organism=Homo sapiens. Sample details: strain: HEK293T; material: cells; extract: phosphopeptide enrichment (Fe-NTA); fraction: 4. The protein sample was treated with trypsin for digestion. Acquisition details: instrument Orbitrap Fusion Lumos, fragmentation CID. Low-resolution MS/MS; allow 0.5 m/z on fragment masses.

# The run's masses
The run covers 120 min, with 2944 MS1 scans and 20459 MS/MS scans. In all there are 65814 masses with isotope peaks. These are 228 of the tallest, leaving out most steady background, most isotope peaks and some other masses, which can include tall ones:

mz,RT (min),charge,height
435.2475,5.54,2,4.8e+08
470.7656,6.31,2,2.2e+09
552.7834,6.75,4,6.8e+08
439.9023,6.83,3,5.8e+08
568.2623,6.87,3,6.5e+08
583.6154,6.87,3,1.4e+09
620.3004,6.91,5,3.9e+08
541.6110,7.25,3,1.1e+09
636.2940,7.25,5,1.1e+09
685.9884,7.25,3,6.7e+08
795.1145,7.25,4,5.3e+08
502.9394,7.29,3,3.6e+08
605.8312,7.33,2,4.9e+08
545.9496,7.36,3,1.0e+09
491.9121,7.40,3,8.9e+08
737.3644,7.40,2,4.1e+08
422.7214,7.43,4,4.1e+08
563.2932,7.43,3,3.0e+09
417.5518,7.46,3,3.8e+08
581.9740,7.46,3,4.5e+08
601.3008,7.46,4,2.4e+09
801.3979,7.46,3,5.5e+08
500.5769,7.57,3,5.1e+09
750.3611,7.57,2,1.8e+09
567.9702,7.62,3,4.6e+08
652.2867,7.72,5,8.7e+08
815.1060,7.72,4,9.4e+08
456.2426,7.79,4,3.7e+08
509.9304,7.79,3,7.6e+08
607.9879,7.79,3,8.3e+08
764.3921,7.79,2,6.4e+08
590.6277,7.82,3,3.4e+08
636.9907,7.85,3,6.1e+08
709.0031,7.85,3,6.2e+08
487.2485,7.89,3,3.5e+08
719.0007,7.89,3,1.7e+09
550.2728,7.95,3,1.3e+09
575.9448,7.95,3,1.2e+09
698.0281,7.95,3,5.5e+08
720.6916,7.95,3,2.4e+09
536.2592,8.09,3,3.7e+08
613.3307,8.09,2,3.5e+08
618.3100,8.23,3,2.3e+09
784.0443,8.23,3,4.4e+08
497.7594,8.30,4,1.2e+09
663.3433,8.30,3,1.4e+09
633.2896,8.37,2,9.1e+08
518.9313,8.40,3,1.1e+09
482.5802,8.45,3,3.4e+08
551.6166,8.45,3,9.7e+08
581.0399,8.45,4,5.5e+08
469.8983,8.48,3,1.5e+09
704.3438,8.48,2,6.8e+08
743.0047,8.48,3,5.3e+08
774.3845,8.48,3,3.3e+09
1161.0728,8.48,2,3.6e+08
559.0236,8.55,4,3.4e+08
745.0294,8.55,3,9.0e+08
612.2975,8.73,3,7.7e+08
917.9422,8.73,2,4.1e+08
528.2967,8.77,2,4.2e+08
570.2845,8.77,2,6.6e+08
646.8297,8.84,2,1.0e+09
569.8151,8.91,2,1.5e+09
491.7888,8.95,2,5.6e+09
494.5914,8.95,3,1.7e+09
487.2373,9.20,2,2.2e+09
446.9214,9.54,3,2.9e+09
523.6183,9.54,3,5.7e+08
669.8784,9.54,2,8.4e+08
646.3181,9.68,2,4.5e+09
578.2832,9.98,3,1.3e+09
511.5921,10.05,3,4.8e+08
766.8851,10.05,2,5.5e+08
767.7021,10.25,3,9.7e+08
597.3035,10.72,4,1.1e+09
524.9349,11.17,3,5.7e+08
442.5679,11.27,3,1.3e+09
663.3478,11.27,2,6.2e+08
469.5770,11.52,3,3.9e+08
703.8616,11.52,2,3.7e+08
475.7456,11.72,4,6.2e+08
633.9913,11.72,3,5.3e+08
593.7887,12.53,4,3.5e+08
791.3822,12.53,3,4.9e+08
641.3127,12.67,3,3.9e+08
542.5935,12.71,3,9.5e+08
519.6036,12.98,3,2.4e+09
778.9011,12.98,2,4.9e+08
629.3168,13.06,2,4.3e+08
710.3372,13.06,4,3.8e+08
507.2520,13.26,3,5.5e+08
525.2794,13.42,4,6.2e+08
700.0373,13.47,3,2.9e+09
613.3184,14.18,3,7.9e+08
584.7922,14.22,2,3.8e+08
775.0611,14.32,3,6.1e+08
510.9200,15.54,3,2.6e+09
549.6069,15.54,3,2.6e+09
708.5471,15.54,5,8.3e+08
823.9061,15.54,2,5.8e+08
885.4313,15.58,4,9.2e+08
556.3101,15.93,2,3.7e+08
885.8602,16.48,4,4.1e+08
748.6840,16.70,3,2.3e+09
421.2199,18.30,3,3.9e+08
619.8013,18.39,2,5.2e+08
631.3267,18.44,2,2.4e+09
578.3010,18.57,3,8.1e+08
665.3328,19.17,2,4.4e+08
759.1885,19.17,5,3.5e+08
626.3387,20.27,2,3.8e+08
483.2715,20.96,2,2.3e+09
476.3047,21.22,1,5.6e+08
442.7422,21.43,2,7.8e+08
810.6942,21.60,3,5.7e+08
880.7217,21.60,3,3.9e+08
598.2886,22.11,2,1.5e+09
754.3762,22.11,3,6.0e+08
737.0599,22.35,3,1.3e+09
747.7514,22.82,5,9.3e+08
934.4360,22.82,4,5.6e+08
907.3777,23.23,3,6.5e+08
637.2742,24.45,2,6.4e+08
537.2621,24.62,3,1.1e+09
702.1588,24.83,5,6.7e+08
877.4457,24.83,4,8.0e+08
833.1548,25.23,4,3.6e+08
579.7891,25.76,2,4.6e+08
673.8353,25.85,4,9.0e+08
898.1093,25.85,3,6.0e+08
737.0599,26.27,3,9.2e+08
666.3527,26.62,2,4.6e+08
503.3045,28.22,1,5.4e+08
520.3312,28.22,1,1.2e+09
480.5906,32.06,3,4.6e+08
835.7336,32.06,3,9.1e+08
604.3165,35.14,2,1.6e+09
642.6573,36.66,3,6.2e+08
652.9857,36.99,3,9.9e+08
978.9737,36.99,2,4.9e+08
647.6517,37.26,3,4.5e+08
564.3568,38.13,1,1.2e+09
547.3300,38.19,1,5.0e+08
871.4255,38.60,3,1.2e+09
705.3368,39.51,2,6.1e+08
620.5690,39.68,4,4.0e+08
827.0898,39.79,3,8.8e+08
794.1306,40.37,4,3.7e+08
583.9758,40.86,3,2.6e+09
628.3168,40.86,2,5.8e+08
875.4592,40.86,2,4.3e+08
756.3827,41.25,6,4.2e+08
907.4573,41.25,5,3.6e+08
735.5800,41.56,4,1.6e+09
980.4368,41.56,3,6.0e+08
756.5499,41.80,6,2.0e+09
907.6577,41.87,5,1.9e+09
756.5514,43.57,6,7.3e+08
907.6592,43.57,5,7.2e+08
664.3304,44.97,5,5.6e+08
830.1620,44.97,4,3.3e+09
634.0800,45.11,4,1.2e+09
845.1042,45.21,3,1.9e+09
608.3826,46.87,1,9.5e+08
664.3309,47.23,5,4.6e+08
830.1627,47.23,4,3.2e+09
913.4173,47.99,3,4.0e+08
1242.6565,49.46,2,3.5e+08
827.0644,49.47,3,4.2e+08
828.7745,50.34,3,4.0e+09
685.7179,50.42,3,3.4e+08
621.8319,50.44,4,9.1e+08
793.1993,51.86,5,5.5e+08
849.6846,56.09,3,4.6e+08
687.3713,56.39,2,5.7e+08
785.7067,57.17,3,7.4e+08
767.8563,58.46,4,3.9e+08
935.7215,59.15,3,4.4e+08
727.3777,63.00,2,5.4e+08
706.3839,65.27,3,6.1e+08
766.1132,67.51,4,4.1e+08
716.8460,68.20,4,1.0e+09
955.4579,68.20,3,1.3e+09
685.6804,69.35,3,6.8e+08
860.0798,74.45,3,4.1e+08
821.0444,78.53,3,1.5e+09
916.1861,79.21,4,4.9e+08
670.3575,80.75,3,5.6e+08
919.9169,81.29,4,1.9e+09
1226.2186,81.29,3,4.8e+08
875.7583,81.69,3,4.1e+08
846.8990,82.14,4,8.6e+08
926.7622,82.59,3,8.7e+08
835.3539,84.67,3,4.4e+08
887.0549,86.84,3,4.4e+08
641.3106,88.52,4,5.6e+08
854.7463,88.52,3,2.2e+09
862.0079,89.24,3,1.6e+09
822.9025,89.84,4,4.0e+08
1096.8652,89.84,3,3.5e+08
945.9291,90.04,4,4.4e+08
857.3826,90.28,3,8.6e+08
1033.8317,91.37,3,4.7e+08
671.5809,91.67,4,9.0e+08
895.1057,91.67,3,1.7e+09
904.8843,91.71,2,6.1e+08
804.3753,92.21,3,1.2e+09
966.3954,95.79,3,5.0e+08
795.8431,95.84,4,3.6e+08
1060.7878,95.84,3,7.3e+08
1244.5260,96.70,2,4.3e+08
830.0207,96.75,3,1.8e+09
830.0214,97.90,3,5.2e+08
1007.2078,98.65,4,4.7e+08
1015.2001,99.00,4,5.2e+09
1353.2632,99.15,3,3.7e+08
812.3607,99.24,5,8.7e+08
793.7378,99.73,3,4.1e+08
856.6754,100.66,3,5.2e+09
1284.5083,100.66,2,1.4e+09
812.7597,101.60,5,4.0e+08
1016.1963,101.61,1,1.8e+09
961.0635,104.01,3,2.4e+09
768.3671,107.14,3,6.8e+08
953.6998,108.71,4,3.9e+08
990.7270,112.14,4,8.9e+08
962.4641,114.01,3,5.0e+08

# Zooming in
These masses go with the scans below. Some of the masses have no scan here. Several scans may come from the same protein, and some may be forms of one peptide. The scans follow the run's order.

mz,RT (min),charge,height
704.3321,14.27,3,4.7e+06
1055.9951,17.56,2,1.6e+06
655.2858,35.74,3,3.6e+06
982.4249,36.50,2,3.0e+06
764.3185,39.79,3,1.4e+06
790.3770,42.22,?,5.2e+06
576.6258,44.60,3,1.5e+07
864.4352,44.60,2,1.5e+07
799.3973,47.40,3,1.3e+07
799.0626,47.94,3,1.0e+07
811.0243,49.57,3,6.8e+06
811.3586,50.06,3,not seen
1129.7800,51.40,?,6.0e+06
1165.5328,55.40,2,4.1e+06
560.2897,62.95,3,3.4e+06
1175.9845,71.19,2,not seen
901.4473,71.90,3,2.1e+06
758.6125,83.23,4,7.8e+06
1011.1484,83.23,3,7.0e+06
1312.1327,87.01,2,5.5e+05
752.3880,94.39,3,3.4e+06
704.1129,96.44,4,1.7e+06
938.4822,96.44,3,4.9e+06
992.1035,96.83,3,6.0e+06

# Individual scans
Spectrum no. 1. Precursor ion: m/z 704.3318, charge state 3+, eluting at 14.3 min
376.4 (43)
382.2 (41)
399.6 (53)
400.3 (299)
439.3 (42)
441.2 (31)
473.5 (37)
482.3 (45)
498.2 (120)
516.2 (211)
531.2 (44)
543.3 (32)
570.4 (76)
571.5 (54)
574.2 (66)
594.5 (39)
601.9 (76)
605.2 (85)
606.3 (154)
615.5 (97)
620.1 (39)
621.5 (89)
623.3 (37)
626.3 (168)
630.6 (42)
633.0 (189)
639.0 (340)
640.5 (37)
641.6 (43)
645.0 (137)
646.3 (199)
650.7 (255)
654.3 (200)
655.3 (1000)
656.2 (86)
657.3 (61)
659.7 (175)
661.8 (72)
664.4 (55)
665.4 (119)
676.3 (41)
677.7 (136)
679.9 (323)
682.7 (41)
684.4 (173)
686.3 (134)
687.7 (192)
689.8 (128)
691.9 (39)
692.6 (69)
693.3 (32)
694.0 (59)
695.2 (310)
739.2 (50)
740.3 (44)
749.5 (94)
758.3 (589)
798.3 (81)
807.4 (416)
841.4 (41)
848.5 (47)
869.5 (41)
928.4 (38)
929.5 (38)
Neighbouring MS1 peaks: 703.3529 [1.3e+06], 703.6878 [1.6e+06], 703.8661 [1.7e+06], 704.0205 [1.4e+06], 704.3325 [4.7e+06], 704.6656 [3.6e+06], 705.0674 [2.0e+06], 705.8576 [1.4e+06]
Call: (tmt)-ST(ph)PLASPSPSPGRS(ph)PQR
Match confidence: 30%
Other contenders: (tmt)-STPLAS(ph)PSPSPGRS(ph)PQR (30%); (tmt)-S(ph)TPLASPSPSPGRS(ph)PQR (20%)
Same sequence; the site is what is uncertain.
Source protein: Protein ELYS (AHCTF1, Q8WYP5), if the peptide is right
Interpreted peaks, taking the likeliest candidate: 623.3 = y(11)++, 498.2 = b(2), 695.2 = b(12)++, 400.3 = y(3) or b(2)-H3PO4, 807.4 = y(15)++ or b(14)-H3PO4++

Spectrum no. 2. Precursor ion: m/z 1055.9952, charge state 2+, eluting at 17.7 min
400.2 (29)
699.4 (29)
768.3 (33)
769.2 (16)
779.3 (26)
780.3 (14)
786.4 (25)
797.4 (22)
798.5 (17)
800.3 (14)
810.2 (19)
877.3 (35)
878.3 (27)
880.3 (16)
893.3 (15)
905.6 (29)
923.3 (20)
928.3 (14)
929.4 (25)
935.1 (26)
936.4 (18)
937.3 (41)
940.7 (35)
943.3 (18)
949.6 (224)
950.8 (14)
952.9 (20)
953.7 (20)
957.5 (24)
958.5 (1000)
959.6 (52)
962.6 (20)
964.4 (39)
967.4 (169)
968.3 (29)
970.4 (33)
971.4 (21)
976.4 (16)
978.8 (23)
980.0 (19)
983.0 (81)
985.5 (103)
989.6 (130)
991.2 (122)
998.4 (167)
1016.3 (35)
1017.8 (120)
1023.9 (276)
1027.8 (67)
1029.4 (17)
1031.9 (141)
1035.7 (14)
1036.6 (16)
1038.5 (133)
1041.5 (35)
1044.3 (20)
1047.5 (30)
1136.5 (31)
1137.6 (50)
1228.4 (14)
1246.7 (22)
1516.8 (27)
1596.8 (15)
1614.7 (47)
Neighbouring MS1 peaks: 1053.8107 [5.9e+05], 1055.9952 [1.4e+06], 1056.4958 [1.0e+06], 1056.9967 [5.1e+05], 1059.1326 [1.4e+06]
Call: (tmt)-STPLASPSPS(ph)PGRS(ph)PQR
Match confidence: 55%
Other contenders: (tmt)-STPLASPS(ph)PSPGRS(ph)PQR (20%); (tmt)-STPLASPS(ph)PS(ph)PGRSPQR (10%)
Same sequence; the site is what is uncertain.
Source protein: Protein ELYS (AHCTF1, Q8WYP5)
Interpreted peaks, taking the likeliest candidate: 877.3 = y(7), 1044.3 = y(8), 699.4 = b(5), 786.4 = b(6), 970.4 = b(8), 779.3 = y(7)-H3PO4, 768.3 = b(6)-H2O, 1136.5 = b(10)-H3PO4, 1516.8 = a(13), 769.2 = b(6)-H2O iso1, 971.4 = b(8) iso1

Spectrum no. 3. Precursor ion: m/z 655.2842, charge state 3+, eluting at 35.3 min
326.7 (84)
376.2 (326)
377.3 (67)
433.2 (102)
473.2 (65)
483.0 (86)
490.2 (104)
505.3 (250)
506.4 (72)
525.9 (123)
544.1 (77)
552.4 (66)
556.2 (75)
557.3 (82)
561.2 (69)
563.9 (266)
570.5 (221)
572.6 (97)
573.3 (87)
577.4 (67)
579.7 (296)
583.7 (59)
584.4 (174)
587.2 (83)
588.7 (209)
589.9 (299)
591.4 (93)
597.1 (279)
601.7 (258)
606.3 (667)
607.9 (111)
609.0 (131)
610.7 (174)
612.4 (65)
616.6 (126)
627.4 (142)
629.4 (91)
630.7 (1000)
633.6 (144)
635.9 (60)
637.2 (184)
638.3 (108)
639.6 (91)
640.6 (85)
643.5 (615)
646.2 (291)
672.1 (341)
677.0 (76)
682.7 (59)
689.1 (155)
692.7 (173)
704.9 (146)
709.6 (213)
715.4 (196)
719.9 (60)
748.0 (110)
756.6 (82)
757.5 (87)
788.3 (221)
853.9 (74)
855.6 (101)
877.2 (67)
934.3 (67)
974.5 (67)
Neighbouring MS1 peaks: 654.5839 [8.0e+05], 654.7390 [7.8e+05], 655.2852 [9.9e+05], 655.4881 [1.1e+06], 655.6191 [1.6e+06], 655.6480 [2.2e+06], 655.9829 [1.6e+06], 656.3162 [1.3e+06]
Call: (tmt)-LM(ox)PSNPDSGMYS(ph)PSR
Match confidence: 55%
Other contenders: (tmt)-LM(ox)PSNPDSGMYSPS(ph)R (45%)
Same sequence; the site is what is uncertain.
Source protein: AT-rich interactive domain-containing protein 1A (ARID1A, O14497)
Interpreted peaks, taking the likeliest candidate: 877.2 = y(7), 483.0 = y(8)++, 588.7 = y(10)++, 490.2 = b(2), 587.2 = b(3), 788.3 = b(5), 719.9 = b(11)++, 591.4 = y(5)-H3PO4, 563.9 = b(9)-H2O++

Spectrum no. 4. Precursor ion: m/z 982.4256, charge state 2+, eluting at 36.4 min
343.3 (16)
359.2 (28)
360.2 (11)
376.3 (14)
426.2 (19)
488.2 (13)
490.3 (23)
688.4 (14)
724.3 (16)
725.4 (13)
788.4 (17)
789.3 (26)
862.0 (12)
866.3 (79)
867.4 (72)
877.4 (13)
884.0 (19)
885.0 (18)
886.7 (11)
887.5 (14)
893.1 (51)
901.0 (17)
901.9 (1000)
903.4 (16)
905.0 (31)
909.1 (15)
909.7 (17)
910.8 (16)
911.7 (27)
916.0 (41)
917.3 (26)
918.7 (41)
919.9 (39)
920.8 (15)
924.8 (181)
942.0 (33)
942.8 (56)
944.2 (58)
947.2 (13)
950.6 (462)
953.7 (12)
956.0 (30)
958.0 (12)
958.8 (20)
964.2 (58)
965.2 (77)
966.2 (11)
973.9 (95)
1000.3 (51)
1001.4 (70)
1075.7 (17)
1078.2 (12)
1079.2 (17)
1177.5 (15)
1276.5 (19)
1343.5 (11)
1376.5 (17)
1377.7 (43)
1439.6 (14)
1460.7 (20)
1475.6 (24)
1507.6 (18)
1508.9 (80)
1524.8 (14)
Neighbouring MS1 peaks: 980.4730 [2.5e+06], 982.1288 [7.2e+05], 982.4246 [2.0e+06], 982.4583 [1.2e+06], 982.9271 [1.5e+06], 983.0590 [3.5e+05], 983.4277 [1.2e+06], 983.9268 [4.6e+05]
Call: (tmt)-LM(ox)PSNPDSGMYS(ph)PSR
Match confidence: 70%
Source protein: AT-rich interactive domain-containing protein 1A (ARID1A, O14497), if the peptide is right
Interpreted peaks: 359.2 = y(3), 964.2 = y(8), 1377.7 = y(12), 490.3 = b(2), 1000.3 = b(7), 866.3 = y(8)-H3PO4, 1376.5 = y(13)-H3PO4, 1507.6 = b(12)-H3PO4

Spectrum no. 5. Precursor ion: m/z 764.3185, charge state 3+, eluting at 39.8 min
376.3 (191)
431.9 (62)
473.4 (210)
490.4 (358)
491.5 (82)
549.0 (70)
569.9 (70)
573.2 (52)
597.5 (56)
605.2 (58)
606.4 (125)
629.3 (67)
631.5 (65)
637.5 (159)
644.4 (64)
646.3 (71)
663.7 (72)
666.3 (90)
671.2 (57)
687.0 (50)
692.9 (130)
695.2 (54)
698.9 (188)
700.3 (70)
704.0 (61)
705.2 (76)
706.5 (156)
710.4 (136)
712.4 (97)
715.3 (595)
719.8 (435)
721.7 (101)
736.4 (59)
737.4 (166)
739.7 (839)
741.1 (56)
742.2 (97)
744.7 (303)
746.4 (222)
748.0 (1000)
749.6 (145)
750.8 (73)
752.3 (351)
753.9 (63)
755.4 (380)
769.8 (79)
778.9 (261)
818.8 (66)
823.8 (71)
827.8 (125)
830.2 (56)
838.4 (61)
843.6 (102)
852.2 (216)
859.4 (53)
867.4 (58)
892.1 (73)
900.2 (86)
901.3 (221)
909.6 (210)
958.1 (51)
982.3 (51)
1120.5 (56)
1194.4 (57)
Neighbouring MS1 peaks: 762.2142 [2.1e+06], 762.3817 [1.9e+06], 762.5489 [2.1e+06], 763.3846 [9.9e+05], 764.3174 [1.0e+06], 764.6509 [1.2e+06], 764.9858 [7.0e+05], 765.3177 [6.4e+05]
Call: (tmt)-VEM(ox)YS(ph)GSDDDDDFNK(tmt)
Match confidence: 60%
Other contenders: (tmt)-VEM(ox)YSGS(ph)DDDDDFNK(tmt) (35%)
Same sequence; the site is what is uncertain.
Source protein: Eukaryotic translation initiation factor 5B (EIF5B, O60841)
Interpreted peaks, taking the likeliest candidate: 376.3 = y(1), 490.4 = y(2), 637.5 = y(3), 752.3 = y(4), 867.4 = y(5), 605.2 = b(3), 1194.4 = b(8), 827.8 = b(12)++, 901.3 = b(13)++, 473.4 = y(2)-NH3, 606.4 = b(9)-H3PO4++, 721.7 = b(11)-H3PO4++, 778.9 = b(12)-H3PO4++, 909.6 = b(14)-H3PO4++

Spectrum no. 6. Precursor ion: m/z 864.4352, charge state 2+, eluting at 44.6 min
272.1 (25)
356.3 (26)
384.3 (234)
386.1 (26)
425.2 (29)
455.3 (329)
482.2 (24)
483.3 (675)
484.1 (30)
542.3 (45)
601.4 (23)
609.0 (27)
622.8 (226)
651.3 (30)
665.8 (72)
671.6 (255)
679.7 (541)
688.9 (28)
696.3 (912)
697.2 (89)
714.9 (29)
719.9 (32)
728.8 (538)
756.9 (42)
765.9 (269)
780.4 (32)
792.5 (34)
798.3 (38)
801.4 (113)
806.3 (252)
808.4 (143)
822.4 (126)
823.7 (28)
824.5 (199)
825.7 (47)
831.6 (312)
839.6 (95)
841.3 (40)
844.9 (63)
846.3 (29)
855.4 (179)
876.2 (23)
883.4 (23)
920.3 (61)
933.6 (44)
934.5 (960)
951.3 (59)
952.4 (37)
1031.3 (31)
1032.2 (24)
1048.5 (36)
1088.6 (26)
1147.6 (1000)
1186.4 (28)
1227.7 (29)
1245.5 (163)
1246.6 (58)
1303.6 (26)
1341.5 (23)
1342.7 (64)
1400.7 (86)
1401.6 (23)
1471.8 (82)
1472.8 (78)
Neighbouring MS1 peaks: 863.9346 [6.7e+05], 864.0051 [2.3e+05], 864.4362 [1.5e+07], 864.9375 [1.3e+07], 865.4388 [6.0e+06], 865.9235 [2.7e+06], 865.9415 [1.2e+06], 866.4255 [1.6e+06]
Call: (tmt)-PGVPVEGS(ph)PGRNPGV
Match confidence: 99%
Source protein: Metal transporter CNNM3 (CNNM3, Q8NE01)
Interpreted peaks: 272.1 = y(3), 386.1 = y(4), 542.3 = y(5), 696.3 = y(7), 920.3 = y(9), 1245.5 = y(12), 384.3 = b(2), 483.3 = b(3), 808.4 = b(6), 1186.4 = b(10), 1342.7 = b(11), 806.3 = b(14)++, 846.3 = y(8)-NH3, 822.4 = y(9)-H3PO4, 951.3 = y(10)-H3PO4, 1147.6 = y(12)-H3PO4, 1303.6 = y(14)-H3PO4, 934.5 = b(8)-H3PO4, 1088.6 = b(10)-H3PO4, 622.8 = b(11)-H3PO4++, 756.9 = b(14)-H3PO4++, 356.3 = a(2), 455.3 = a(3), 651.3 = a(5), 780.4 = a(6), 679.7 = b(12)-H3PO4++ or b(5), 728.8 = b(12)++ or b(13)-H3PO4++, 855.4 = prec-H2O++, 484.1 = b(3) iso1, 697.2 = y(7) iso1, 952.4 = y(10)-H3PO4 iso1

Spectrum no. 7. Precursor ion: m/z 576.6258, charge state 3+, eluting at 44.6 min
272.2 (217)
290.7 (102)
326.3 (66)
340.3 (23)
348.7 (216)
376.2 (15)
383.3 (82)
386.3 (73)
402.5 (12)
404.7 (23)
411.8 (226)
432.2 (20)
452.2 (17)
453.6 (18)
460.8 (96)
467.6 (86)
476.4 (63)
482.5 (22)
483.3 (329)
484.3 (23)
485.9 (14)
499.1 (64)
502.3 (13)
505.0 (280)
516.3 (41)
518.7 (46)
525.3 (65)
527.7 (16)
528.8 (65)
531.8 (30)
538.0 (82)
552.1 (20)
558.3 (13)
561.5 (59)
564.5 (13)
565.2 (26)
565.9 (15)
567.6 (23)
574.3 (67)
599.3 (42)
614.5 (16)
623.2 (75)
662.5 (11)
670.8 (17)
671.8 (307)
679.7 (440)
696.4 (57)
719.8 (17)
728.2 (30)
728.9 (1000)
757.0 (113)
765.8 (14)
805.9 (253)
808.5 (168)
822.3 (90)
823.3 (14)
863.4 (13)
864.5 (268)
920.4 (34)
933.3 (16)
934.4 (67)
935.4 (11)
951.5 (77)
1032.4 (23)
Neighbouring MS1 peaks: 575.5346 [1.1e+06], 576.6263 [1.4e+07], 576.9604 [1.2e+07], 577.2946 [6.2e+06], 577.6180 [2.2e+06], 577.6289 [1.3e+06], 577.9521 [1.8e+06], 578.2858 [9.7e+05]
The same neutral mass as scan 6, in a different charge state and at about the same time. The peaks in common include scan 6's b(3), b(6), b(14)++, y(3), y(4), y(7) and y(9).
Call: (tmt)-PGVPVEGS(ph)PGRNPGV
Match confidence: 99%
Source protein: Metal transporter CNNM3 (CNNM3, Q8NE01)
Interpreted peaks: 272.2 = y(3), 386.3 = y(4), 599.3 = y(6), 696.4 = y(7), 348.7 = y(7)++, 863.4 = y(8), 920.4 = y(9), 460.8 = y(9)++, 483.3 = b(3), 290.7 = b(4)++, 808.5 = b(6), 671.8 = b(11)++, 728.9 = b(12)++, 805.9 = b(14)++, 383.3 = y(8)-H3PO4++, 411.8 = y(9)-H3PO4++, 951.5 = y(10)-H3PO4, 476.4 = y(10)-H3PO4++, 574.3 = y(12)-H3PO4++, 467.6 = b(8)-H3PO4++, 757.0 = b(14)-H3PO4++, 679.7 = b(12)-H3PO4++ or b(5), 484.3 = b(3) iso1

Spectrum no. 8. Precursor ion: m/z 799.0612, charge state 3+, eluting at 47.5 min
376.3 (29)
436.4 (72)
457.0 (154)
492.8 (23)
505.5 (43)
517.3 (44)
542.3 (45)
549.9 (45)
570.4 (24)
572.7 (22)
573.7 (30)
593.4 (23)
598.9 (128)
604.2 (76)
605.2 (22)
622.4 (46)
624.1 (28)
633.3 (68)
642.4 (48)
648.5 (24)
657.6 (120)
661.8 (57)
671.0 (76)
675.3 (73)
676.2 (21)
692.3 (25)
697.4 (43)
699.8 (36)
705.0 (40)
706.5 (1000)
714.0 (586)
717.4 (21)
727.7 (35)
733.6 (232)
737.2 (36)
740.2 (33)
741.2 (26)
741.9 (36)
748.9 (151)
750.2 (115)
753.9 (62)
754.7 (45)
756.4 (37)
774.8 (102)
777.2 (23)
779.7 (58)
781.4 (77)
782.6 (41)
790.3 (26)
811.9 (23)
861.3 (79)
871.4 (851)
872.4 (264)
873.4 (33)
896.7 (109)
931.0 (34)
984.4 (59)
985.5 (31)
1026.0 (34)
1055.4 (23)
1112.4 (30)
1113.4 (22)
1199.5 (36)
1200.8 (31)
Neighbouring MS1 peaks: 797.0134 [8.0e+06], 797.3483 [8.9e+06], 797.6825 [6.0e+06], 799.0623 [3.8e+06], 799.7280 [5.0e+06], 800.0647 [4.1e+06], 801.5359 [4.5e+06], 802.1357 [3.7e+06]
Call: (tmt)-SS(ph)RGQEEISGALPVASPASSR
Match confidence: 50%
Other contenders: (tmt)-S(ph)SRGQEEISGALPVASPASSR (45%)
Same sequence; the site is what is uncertain.
Source protein: Methionine synthase reductase (MTRR, Q9UBK8)
Interpreted peaks, taking the likeliest candidate: 517.3 = y(5), 604.2 = y(6), 675.3 = y(7), 871.4 = y(9), 984.4 = y(10), 492.8 = y(10)++, 1112.4 = y(12), 1199.5 = y(13), 598.9 = b(8)++, 706.5 = b(11)++, 896.7 = b(15)++, 549.9 = b(8)-H3PO4++, 593.4 = b(9)-H3PO4++, 657.6 = b(11)-H3PO4++, 714.0 = b(12)-H3PO4++, 811.9 = b(14)-H3PO4++, 605.2 = y(6) iso1, 676.2 = y(7) iso1, 872.4 = y(9) iso1, 1113.4 = y(12) iso1

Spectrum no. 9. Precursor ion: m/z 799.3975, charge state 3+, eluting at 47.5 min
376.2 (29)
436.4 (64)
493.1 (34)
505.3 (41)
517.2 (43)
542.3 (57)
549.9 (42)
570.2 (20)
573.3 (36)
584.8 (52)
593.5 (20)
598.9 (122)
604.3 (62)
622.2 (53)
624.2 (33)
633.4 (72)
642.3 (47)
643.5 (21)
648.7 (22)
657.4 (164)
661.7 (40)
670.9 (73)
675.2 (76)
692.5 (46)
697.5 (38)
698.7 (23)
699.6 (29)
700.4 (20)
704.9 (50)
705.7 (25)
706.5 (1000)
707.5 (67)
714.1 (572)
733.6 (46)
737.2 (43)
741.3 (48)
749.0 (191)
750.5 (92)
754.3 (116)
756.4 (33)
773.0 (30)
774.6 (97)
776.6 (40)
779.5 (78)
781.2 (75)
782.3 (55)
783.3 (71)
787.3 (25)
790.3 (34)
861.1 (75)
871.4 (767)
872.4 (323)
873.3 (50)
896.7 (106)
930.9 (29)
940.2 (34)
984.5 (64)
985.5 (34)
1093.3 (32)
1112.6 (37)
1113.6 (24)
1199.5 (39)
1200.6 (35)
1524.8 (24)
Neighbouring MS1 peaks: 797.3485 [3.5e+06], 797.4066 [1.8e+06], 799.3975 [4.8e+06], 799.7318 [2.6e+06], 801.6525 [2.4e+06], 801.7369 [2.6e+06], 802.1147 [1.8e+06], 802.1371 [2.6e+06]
Call: (tmt)-SS(ph)RGQEEISGALPVASPASSR as its M+1 isotope
Match confidence: 60%
Other contenders: (tmt)-S(ph)SRGQEEISGALPVASPASSR as its M+1 isotope (40%)
Same sequence; the site is what is uncertain.
Source protein: Methionine synthase reductase (MTRR, Q9UBK8)
Interpreted peaks, taking the likeliest candidate: 517.2 = y(5), 604.3 = y(6), 675.2 = y(7), 871.4 = y(9), 984.5 = y(10), 1112.6 = y(12), 1199.5 = y(13), 598.9 = b(8)++, 642.3 = b(9)++, 670.9 = b(10)++, 706.5 = b(11)++, 896.7 = b(15)++, 549.9 = b(8)-H3PO4++, 714.1 = b(12)-H3PO4++, 754.3 = b(12)-NH3++ or b(12)-H2O++, 872.4 = y(9) iso1, 1113.6 = y(12) iso1, 1200.6 = y(13) iso1

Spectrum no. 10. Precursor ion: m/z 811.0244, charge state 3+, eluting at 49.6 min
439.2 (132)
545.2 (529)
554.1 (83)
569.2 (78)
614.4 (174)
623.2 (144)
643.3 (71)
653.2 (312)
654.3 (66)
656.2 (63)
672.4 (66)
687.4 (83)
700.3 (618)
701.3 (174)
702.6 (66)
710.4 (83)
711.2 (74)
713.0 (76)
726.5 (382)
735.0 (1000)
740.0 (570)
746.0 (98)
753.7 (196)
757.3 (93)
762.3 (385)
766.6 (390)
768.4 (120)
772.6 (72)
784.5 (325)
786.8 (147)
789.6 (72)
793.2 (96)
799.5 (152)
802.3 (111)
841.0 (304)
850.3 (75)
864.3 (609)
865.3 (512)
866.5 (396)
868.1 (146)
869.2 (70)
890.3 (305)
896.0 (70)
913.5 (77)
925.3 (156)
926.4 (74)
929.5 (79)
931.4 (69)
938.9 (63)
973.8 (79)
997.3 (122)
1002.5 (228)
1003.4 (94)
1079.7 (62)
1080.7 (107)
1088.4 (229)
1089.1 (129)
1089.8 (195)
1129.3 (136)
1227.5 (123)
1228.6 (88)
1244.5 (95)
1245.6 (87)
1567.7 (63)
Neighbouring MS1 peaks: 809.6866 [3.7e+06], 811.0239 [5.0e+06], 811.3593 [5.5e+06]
Call: (tmt)-NPQMPQYSS(ph)PQPGSALS(ph)PR
Match confidence: 80%
Other contenders: (tmt)-NPQMPQYS(ph)SPQPGSALS(ph)PR (15%)
Same sequence; the site is what is uncertain.
Source protein: AT-rich interactive domain-containing protein 1A (ARID1A, O14497)
Interpreted peaks, taking the likeliest candidate: 439.2 = y(3), 623.2 = y(5), 710.4 = y(6), 864.3 = y(8), 545.2 = y(10)++, 753.7 = y(13)++, 569.2 = b(3), 700.3 = b(4), 925.3 = b(6), 1088.4 = b(7), 1567.7 = b(11), 784.5 = b(11)++, 997.3 = b(16)++, 1080.7 = b(17)++, 1129.3 = b(18)++, 1244.5 = b(9)-H3PO4, 896.0 = b(14)-H2O++, 931.4 = b(15)-H2O++, 701.3 = b(4) iso1, 926.4 = b(6) iso1, 1245.6 = b(9)-H3PO4 iso1

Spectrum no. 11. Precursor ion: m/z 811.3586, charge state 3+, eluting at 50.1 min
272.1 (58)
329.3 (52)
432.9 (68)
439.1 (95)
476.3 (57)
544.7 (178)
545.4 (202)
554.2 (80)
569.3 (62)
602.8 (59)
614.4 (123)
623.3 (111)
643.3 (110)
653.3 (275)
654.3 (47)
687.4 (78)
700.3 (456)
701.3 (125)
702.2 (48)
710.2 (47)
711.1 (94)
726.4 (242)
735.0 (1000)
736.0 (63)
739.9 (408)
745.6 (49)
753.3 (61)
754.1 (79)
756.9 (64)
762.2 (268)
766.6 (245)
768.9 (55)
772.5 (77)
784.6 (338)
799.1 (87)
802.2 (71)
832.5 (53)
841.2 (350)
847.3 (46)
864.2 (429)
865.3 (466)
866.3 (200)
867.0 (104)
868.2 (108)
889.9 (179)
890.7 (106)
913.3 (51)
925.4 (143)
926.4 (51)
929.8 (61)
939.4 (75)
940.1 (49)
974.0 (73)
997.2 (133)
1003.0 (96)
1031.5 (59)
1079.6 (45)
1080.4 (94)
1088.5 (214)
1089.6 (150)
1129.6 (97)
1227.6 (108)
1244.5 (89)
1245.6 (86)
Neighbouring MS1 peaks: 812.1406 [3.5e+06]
Call: (tmt)-NPQMPQYSS(ph)PQPGSALS(ph)PR as its M+1 isotope
Match confidence: 85%
Other contenders: (tmt)-NPQMPQYS(ph)SPQPGSALS(ph)PR as its M+1 isotope (15%)
Same sequence; the site is what is uncertain.
Source protein: AT-rich interactive domain-containing protein 1A (ARID1A, O14497)
Interpreted peaks, taking the likeliest candidate: 272.1 = y(2), 439.1 = y(3), 623.3 = y(5), 710.2 = y(6), 864.2 = y(8), 432.9 = y(8)++, 545.4 = y(10)++, 569.3 = b(3), 700.3 = b(4), 925.4 = b(6), 1088.5 = b(7), 784.6 = b(11)++, 997.2 = b(16)++, 1080.4 = b(17)++, 847.3 = y(8)-NH3, 768.9 = y(14)-H3PO4++, 1244.5 = b(9)-H3PO4, 1031.5 = b(17)-H3PO4++, 701.3 = b(4) iso1, 926.4 = b(6) iso1, 1089.6 = b(7) iso1, 1245.6 = b(9)-H3PO4 iso1

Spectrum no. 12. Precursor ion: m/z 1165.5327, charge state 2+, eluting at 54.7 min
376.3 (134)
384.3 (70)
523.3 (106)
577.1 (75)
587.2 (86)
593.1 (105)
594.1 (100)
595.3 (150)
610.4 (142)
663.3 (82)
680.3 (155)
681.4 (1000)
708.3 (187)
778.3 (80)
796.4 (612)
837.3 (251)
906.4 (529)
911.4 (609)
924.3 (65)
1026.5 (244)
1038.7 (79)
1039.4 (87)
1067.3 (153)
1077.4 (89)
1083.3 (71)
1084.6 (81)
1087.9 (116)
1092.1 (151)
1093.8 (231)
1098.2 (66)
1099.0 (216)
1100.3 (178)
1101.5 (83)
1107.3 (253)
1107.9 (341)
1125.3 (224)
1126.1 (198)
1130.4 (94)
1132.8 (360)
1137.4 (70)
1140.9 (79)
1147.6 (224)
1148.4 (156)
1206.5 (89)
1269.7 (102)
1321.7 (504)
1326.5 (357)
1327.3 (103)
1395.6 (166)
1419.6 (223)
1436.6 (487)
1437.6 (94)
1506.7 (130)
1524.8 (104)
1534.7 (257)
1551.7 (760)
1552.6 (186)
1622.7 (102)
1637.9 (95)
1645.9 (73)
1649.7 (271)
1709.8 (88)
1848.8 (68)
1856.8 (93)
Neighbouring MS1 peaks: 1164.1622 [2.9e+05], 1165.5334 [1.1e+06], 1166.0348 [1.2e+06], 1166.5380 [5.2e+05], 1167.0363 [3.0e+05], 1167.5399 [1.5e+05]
Call: (tmt)-PGPNIES(ph)GNEDDDASFK(tmt)
Match confidence: 99%
Source protein: Eukaryotic translation initiation factor 5B (EIF5B, O60841)
Interpreted peaks: 376.3 = y(1), 523.3 = y(2), 610.4 = y(3), 681.4 = y(4), 796.4 = y(5), 911.4 = y(6), 1026.5 = y(7), 1269.7 = y(9), 1326.5 = y(10), 384.3 = b(2), 595.3 = b(4), 708.3 = b(5), 837.3 = b(6), 1419.6 = b(11), 1534.7 = b(12), 1649.7 = b(13), 663.3 = y(4)-H2O, 778.3 = y(5)-H2O, 1137.4 = y(8)-H2O, 1395.6 = y(11)-H3PO4, 1524.8 = y(12)-H3PO4, 1637.9 = y(13)-H3PO4, 1848.8 = y(15)-H3PO4, 577.1 = b(4)-H2O, 906.4 = b(7)-H3PO4, 1077.4 = b(9)-H3PO4, 1206.5 = b(10)-H3PO4, 1321.7 = b(11)-H3PO4, 1436.6 = b(12)-H3PO4, 1551.7 = b(13)-H3PO4, 1709.8 = b(15)-H3PO4, 1856.8 = b(16)-H3PO4, 680.3 = a(5), 1622.7 = y(12) or b(14)-H3PO4, 1327.3 = y(10) iso1, 1437.6 = b(12)-H3PO4 iso1, 1552.6 = b(13)-H3PO4 iso1

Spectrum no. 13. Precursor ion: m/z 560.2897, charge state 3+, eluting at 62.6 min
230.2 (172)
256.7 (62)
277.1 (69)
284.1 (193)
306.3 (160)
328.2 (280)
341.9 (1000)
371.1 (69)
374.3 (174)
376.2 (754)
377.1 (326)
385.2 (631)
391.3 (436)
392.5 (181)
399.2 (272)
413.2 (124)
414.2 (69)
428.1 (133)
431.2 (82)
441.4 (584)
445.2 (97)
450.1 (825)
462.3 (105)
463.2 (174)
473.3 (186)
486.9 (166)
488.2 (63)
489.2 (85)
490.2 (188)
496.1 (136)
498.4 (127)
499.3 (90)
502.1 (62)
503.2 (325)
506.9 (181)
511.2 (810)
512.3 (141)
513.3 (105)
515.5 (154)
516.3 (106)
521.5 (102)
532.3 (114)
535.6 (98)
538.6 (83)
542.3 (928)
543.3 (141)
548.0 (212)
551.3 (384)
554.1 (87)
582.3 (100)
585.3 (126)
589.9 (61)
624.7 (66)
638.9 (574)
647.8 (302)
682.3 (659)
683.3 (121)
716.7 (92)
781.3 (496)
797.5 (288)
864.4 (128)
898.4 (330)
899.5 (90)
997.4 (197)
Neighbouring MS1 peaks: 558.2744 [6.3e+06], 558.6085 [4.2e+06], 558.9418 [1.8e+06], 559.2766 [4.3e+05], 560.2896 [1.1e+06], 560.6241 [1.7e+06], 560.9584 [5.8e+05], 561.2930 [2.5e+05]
Call: (tmt)-STS(ph)PVTDPSIPIR
Match confidence: 75%
Other contenders: (tmt)-S(ph)TSPVTDPSIPIR (10%); (tmt)-ST(ph)SPVTDPSIPIR (5%)
Same sequence; the site is what is uncertain.
Source protein: ETS-related transcription factor Elf-4 (ELF4, Q99607)
Interpreted peaks, taking the likeliest candidate: 385.2 = y(3), 498.4 = y(4), 341.9 = y(6)++, 797.5 = y(7), 399.2 = y(7)++, 898.4 = y(8), 450.1 = y(8)++, 781.3 = b(5), 647.8 = b(10)++, 864.4 = b(6)-H2O, 542.3 = b(9)-H3PO4++, 638.9 = b(10)-H2O++, 490.2 = b(7)-H2O++ or y(9)-H2O++, 548.0 = y(10)++ or b(8)++, 582.3 = y(11)-H3PO4++ or b(9)-H2O++, 585.3 = y(5) or b(3), 682.3 = b(4) or y(6), 997.4 = b(7) or y(9), 899.5 = y(8) iso1

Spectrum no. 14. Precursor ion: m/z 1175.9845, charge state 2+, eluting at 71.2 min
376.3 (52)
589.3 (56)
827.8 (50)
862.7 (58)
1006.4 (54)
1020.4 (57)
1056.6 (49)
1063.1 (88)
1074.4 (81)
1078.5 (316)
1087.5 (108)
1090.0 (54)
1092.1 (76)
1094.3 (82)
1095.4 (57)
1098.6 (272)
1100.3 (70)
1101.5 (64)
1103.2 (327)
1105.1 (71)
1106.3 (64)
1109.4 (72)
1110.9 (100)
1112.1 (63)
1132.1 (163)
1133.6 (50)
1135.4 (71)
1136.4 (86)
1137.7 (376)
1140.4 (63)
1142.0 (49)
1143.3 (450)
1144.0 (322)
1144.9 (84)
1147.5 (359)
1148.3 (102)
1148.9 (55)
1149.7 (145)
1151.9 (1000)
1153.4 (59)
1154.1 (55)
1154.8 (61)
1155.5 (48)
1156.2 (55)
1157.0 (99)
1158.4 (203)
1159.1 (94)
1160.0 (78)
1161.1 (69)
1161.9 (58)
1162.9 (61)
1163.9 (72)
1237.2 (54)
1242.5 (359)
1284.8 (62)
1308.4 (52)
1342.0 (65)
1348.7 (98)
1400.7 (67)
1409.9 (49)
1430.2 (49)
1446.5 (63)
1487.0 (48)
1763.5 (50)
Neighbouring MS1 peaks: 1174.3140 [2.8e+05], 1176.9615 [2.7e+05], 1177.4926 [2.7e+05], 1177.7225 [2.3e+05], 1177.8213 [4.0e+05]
Call: no confident match

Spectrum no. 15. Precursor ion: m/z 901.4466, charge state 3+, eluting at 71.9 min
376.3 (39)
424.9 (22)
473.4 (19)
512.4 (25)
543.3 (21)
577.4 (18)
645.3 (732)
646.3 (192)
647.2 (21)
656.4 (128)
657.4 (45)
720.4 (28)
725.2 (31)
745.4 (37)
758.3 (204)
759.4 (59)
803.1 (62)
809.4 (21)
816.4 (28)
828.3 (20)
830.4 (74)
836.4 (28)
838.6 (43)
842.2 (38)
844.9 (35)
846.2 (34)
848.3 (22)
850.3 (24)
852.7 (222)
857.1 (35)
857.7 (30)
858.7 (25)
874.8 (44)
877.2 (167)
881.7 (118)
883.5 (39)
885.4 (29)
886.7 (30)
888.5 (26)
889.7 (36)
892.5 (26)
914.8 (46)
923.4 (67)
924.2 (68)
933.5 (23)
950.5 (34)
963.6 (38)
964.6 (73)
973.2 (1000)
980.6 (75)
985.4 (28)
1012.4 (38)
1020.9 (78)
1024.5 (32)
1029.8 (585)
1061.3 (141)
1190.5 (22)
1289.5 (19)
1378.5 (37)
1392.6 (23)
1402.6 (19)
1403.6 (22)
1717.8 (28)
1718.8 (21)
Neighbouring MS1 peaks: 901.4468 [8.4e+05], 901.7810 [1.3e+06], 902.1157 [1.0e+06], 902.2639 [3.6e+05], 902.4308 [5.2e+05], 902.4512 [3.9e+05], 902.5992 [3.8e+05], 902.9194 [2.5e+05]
Call: (tmt)-AQNLPQS(ph)PENTDLQVIPGSQTR
Match confidence: 85%
Other contenders: (tmt)-AQNLPQSPENT(ph)DLQVIPGSQTR (5%)
Same sequence; the site is what is uncertain.
Source protein: Metal transporter CNNM3 (CNNM3, Q8NE01)
Interpreted peaks, taking the likeliest candidate: 645.3 = y(6), 758.3 = y(7), 985.4 = y(9), 543.3 = b(3), 656.4 = b(4), 881.7 = b(6), 745.4 = b(11)++, 803.1 = b(12)++, 1717.8 = b(13), 923.4 = b(14)++, 973.2 = b(15)++, 1029.8 = b(16)++, 950.5 = b(7)-H3PO4, 980.6 = b(16)-H3PO4++, 646.3 = y(6) iso1, 657.4 = b(4) iso1, 759.4 = y(7) iso1, 1718.8 = b(13) iso1

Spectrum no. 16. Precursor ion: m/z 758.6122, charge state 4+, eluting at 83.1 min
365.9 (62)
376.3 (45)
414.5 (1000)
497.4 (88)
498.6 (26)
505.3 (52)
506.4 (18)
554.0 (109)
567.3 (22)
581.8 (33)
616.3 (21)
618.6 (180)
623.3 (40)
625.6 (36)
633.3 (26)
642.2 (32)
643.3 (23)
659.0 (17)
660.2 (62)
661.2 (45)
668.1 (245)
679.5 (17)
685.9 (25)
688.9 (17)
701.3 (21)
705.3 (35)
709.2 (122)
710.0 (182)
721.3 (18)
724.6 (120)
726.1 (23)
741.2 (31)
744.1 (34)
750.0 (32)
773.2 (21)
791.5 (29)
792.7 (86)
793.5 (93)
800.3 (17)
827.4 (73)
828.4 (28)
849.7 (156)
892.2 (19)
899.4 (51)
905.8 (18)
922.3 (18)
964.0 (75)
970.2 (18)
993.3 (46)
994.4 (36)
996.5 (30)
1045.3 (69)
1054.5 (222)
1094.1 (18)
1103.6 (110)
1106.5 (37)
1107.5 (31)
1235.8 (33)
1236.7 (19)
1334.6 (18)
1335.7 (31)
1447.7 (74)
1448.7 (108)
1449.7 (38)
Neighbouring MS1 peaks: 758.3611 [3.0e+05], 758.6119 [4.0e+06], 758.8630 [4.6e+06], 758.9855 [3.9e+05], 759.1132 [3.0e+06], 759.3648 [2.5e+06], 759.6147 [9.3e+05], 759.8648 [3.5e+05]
Call: (tmt)-YETPSDAIEVIS(ph)PASS(ph)PAPPQEK(tmt)
Match confidence: 90%
Other contenders: (tmt)-YETPSDAIEVIS(ph)PAS(ph)SPAPPQEK(tmt) (5%)
Same sequence; the site is what is uncertain.
Source protein: Nuclear receptor corepressor 1 (NCOR1, O75376)
Interpreted peaks, taking the likeliest candidate: 376.3 = y(1), 505.3 = y(2), 633.3 = y(3), 827.4 = y(5), 414.5 = y(5)++, 581.8 = y(8)++, 709.2 = y(11)++, 792.7 = y(12)++, 849.7 = y(13)++, 623.3 = b(3), 993.3 = b(7), 497.4 = b(7)++, 1106.5 = b(8), 554.0 = b(8)++, 618.6 = b(9)++, 668.1 = b(10)++, 1447.7 = b(11), 724.6 = b(11)++, 1054.5 = b(18)-H3PO4++, 506.4 = y(2) iso1, 828.4 = y(5) iso1, 994.4 = b(7) iso1

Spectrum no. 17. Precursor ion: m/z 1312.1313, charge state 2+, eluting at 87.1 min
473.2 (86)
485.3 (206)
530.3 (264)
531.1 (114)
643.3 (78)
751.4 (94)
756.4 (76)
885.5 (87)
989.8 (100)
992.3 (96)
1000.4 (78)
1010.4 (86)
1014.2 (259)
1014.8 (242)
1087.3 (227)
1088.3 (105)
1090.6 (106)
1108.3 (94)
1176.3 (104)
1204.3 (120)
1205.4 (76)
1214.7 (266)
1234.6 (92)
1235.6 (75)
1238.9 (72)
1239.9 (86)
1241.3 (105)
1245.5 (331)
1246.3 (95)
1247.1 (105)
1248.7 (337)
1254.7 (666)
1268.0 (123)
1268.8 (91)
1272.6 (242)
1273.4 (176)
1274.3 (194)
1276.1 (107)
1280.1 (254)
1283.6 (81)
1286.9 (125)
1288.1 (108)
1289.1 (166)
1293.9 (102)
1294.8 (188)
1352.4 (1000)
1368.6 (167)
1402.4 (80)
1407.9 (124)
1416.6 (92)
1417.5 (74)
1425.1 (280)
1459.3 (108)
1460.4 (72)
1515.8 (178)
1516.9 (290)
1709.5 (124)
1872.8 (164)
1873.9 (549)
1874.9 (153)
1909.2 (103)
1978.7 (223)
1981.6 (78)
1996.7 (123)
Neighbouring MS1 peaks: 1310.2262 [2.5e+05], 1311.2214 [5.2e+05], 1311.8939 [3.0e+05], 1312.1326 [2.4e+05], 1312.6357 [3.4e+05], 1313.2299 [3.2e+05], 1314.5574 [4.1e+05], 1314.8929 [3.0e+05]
Call: (tmt)-VSS(ph)PAPMEGGEEEEELLGPK(tmt)
Match confidence: 80%
Other contenders: (tmt)-VS(ph)SPAPMEGGEEEEELLGPK(tmt) (15%)
Same sequence; the site is what is uncertain.
Source protein: AT-rich interactive domain-containing protein 1A (ARID1A, O14497)
Interpreted peaks, taking the likeliest candidate: 473.2 = y(2), 530.3 = y(3), 643.3 = y(4), 756.4 = y(5), 885.5 = y(6), 1272.6 = y(9), 1515.8 = y(12), 1872.8 = y(15), 751.4 = b(5), 1108.3 = b(8), 1254.7 = y(9)-H2O, 485.3 = b(3)-H3PO4, 1010.4 = b(8)-H3PO4, 1090.6 = b(8)-H2O, 531.1 = y(3) iso1, 1273.4 = y(9) iso1

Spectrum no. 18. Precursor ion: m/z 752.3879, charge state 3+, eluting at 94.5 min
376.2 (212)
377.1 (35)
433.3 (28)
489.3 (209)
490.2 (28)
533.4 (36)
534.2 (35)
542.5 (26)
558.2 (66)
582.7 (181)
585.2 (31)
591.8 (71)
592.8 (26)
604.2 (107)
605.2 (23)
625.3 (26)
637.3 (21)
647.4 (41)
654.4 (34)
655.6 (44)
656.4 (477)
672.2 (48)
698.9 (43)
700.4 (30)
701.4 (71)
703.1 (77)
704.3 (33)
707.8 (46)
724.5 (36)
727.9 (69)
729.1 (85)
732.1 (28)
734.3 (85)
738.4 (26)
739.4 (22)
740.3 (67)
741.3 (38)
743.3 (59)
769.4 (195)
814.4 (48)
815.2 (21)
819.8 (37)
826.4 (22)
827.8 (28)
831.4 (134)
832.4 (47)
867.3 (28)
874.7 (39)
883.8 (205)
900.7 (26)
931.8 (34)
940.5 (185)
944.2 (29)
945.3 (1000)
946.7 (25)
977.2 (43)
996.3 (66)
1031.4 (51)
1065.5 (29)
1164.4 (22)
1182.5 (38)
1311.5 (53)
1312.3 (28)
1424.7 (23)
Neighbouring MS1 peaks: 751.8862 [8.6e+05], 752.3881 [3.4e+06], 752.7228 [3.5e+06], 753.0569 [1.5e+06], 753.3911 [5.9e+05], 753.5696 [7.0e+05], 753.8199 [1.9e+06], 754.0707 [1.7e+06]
Call: (tmt)-S(ph)VENQESVEIINDLK(tmt)
Match confidence: 98%
Source protein: Protein ELYS (AHCTF1, Q8WYP5)
Interpreted peaks: 376.2 = y(1), 489.3 = y(2), 604.2 = y(3), 831.4 = y(5), 625.3 = b(3), 867.3 = b(5), 996.3 = b(6), 1182.5 = b(8), 591.8 = b(8)++, 1311.5 = b(9), 656.4 = b(9)++, 1424.7 = b(10), 826.4 = b(12)++, 883.8 = b(13)++, 940.5 = b(14)++, 700.4 = y(4)-H2O, 814.4 = y(5)-NH3, 582.7 = b(8)-H2O++, 769.4 = b(11)++ or b(5)-H3PO4, 377.1 = y(1) iso1, 490.2 = y(2) iso1, 605.2 = y(3) iso1, 815.2 = y(5)-NH3 iso1, 832.4 = y(5) iso1, 1312.3 = b(9) iso1

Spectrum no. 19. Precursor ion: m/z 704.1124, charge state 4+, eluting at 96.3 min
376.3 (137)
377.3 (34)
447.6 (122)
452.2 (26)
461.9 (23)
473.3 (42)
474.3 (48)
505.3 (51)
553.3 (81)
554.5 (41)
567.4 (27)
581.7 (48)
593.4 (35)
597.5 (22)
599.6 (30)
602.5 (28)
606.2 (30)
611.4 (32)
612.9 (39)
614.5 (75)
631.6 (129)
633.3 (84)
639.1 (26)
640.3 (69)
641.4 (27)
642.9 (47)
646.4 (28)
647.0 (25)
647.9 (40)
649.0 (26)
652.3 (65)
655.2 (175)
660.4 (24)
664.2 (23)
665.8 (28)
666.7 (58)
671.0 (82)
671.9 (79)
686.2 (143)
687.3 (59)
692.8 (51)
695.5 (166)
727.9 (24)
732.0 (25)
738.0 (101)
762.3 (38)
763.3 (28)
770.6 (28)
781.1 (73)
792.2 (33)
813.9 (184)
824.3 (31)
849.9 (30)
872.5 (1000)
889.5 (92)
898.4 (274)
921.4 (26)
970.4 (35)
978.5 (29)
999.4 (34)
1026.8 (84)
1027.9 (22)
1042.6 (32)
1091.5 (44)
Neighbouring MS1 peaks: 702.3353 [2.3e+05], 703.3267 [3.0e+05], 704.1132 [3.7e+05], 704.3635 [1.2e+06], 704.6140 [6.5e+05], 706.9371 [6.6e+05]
Call: (tmt)-LPISDS(ph)PPDTQEIHVIEQEK(tmt)
Match confidence: 90%
Other contenders: (tmt)-LPIS(ph)DSPPDTQEIHVIEQEK(tmt) (5%)
Same sequence; the site is what is uncertain.
Source protein: Protein ELYS (AHCTF1, Q8WYP5)
Interpreted peaks, taking the likeliest candidate: 376.3 = y(1), 505.3 = y(2), 633.3 = y(3), 762.3 = y(4), 898.4 = y(13)++, 631.6 = y(14)+++, 553.3 = b(3), 640.3 = b(4), 1026.8 = b(16)++, 377.3 = y(1) iso1, 641.4 = b(4) iso1

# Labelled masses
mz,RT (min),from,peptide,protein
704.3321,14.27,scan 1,(tmt)-ST(ph)PLASPSPSPGRS(ph)PQR (only a guess),"AHCTF1, if the peptide is right"
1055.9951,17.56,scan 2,(tmt)-STPLASPSPS(ph)PGRS(ph)PQR (site uncertain),AHCTF1
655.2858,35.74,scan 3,(tmt)-LM(ox)PSNPDSGMYS(ph)PSR (site uncertain),ARID1A
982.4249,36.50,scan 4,(tmt)-LM(ox)PSNPDSGMYS(ph)PSR (uncertain),"ARID1A, if the peptide is right"
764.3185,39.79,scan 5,(tmt)-VEM(ox)YS(ph)GSDDDDDFNK(tmt) (site uncertain),EIF5B
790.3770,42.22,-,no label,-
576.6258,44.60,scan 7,(tmt)-PGVPVEGS(ph)PGRNPGV,CNNM3
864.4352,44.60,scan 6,(tmt)-PGVPVEGS(ph)PGRNPGV,CNNM3
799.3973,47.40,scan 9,(tmt)-SS(ph)RGQEEISGALPVASPASSR as its M+1 isotope (site uncertain),MTRR
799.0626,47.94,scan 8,(tmt)-SS(ph)RGQEEISGALPVASPASSR (site uncertain),MTRR
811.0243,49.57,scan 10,(tmt)-NPQMPQYSS(ph)PQPGSALS(ph)PR (site uncertain),ARID1A
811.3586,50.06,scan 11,(tmt)-NPQMPQYSS(ph)PQPGSALS(ph)PR as its M+1 isotope (site uncertain),ARID1A
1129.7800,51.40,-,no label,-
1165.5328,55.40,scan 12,(tmt)-PGPNIES(ph)GNEDDDASFK(tmt),EIF5B
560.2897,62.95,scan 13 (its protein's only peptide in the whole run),(tmt)-STS(ph)PVTDPSIPIR (site uncertain),ELF4 (rests on one peptide)
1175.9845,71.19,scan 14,no label,-
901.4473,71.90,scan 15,(tmt)-AQNLPQS(ph)PENTDLQVIPGSQTR (site uncertain),CNNM3
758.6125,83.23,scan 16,(tmt)-YETPSDAIEVIS(ph)PASS(ph)PAPPQEK(tmt) (site uncertain),NCOR1
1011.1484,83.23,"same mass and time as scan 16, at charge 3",(tmt)-YETPSDAIEVIS(ph)PASS(ph)PAPPQEK(tmt) (site uncertain),NCOR1
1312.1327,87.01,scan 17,(tmt)-VSS(ph)PAPMEGGEEEEELLGPK(tmt) (site uncertain),ARID1A
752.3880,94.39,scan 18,(tmt)-S(ph)VENQESVEIINDLK(tmt),AHCTF1
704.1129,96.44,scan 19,(tmt)-LPISDS(ph)PPDTQEIHVIEQEK(tmt) (site uncertain),AHCTF1
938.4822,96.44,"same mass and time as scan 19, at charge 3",(tmt)-LPISDS(ph)PPDTQEIHVIEQEK(tmt) (site uncertain),AHCTF1
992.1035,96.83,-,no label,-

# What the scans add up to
- Scans 2, 18 and 19: 3 peptides of Protein ELYS (AHCTF1, Q8WYP5). These scans cover residues 1209-1225, 1508-1527 and 1878-1892 of its 2266 residues. Scan 1 may belong here too.
- Scans 3, 10, 11 and 17: 3 peptides of AT-rich interactive domain-containing protein 1A (ARID1A, O14497). These scans cover residues 756-774, 1309-1323 and 1753-1772 of its 2285 residues. Scan 4 may belong here too.
- Scans 5 and 12: 2 peptides of Eukaryotic translation initiation factor 5B (EIF5B, O60841). These scans cover residues 131-145 and 208-224 of its 1220 residues.
- Scans 6, 7 and 15: 2 peptides of Metal transporter CNNM3 (CNNM3, Q8NE01). These scans cover residues 655-676 and 693-707 of its 707 residues.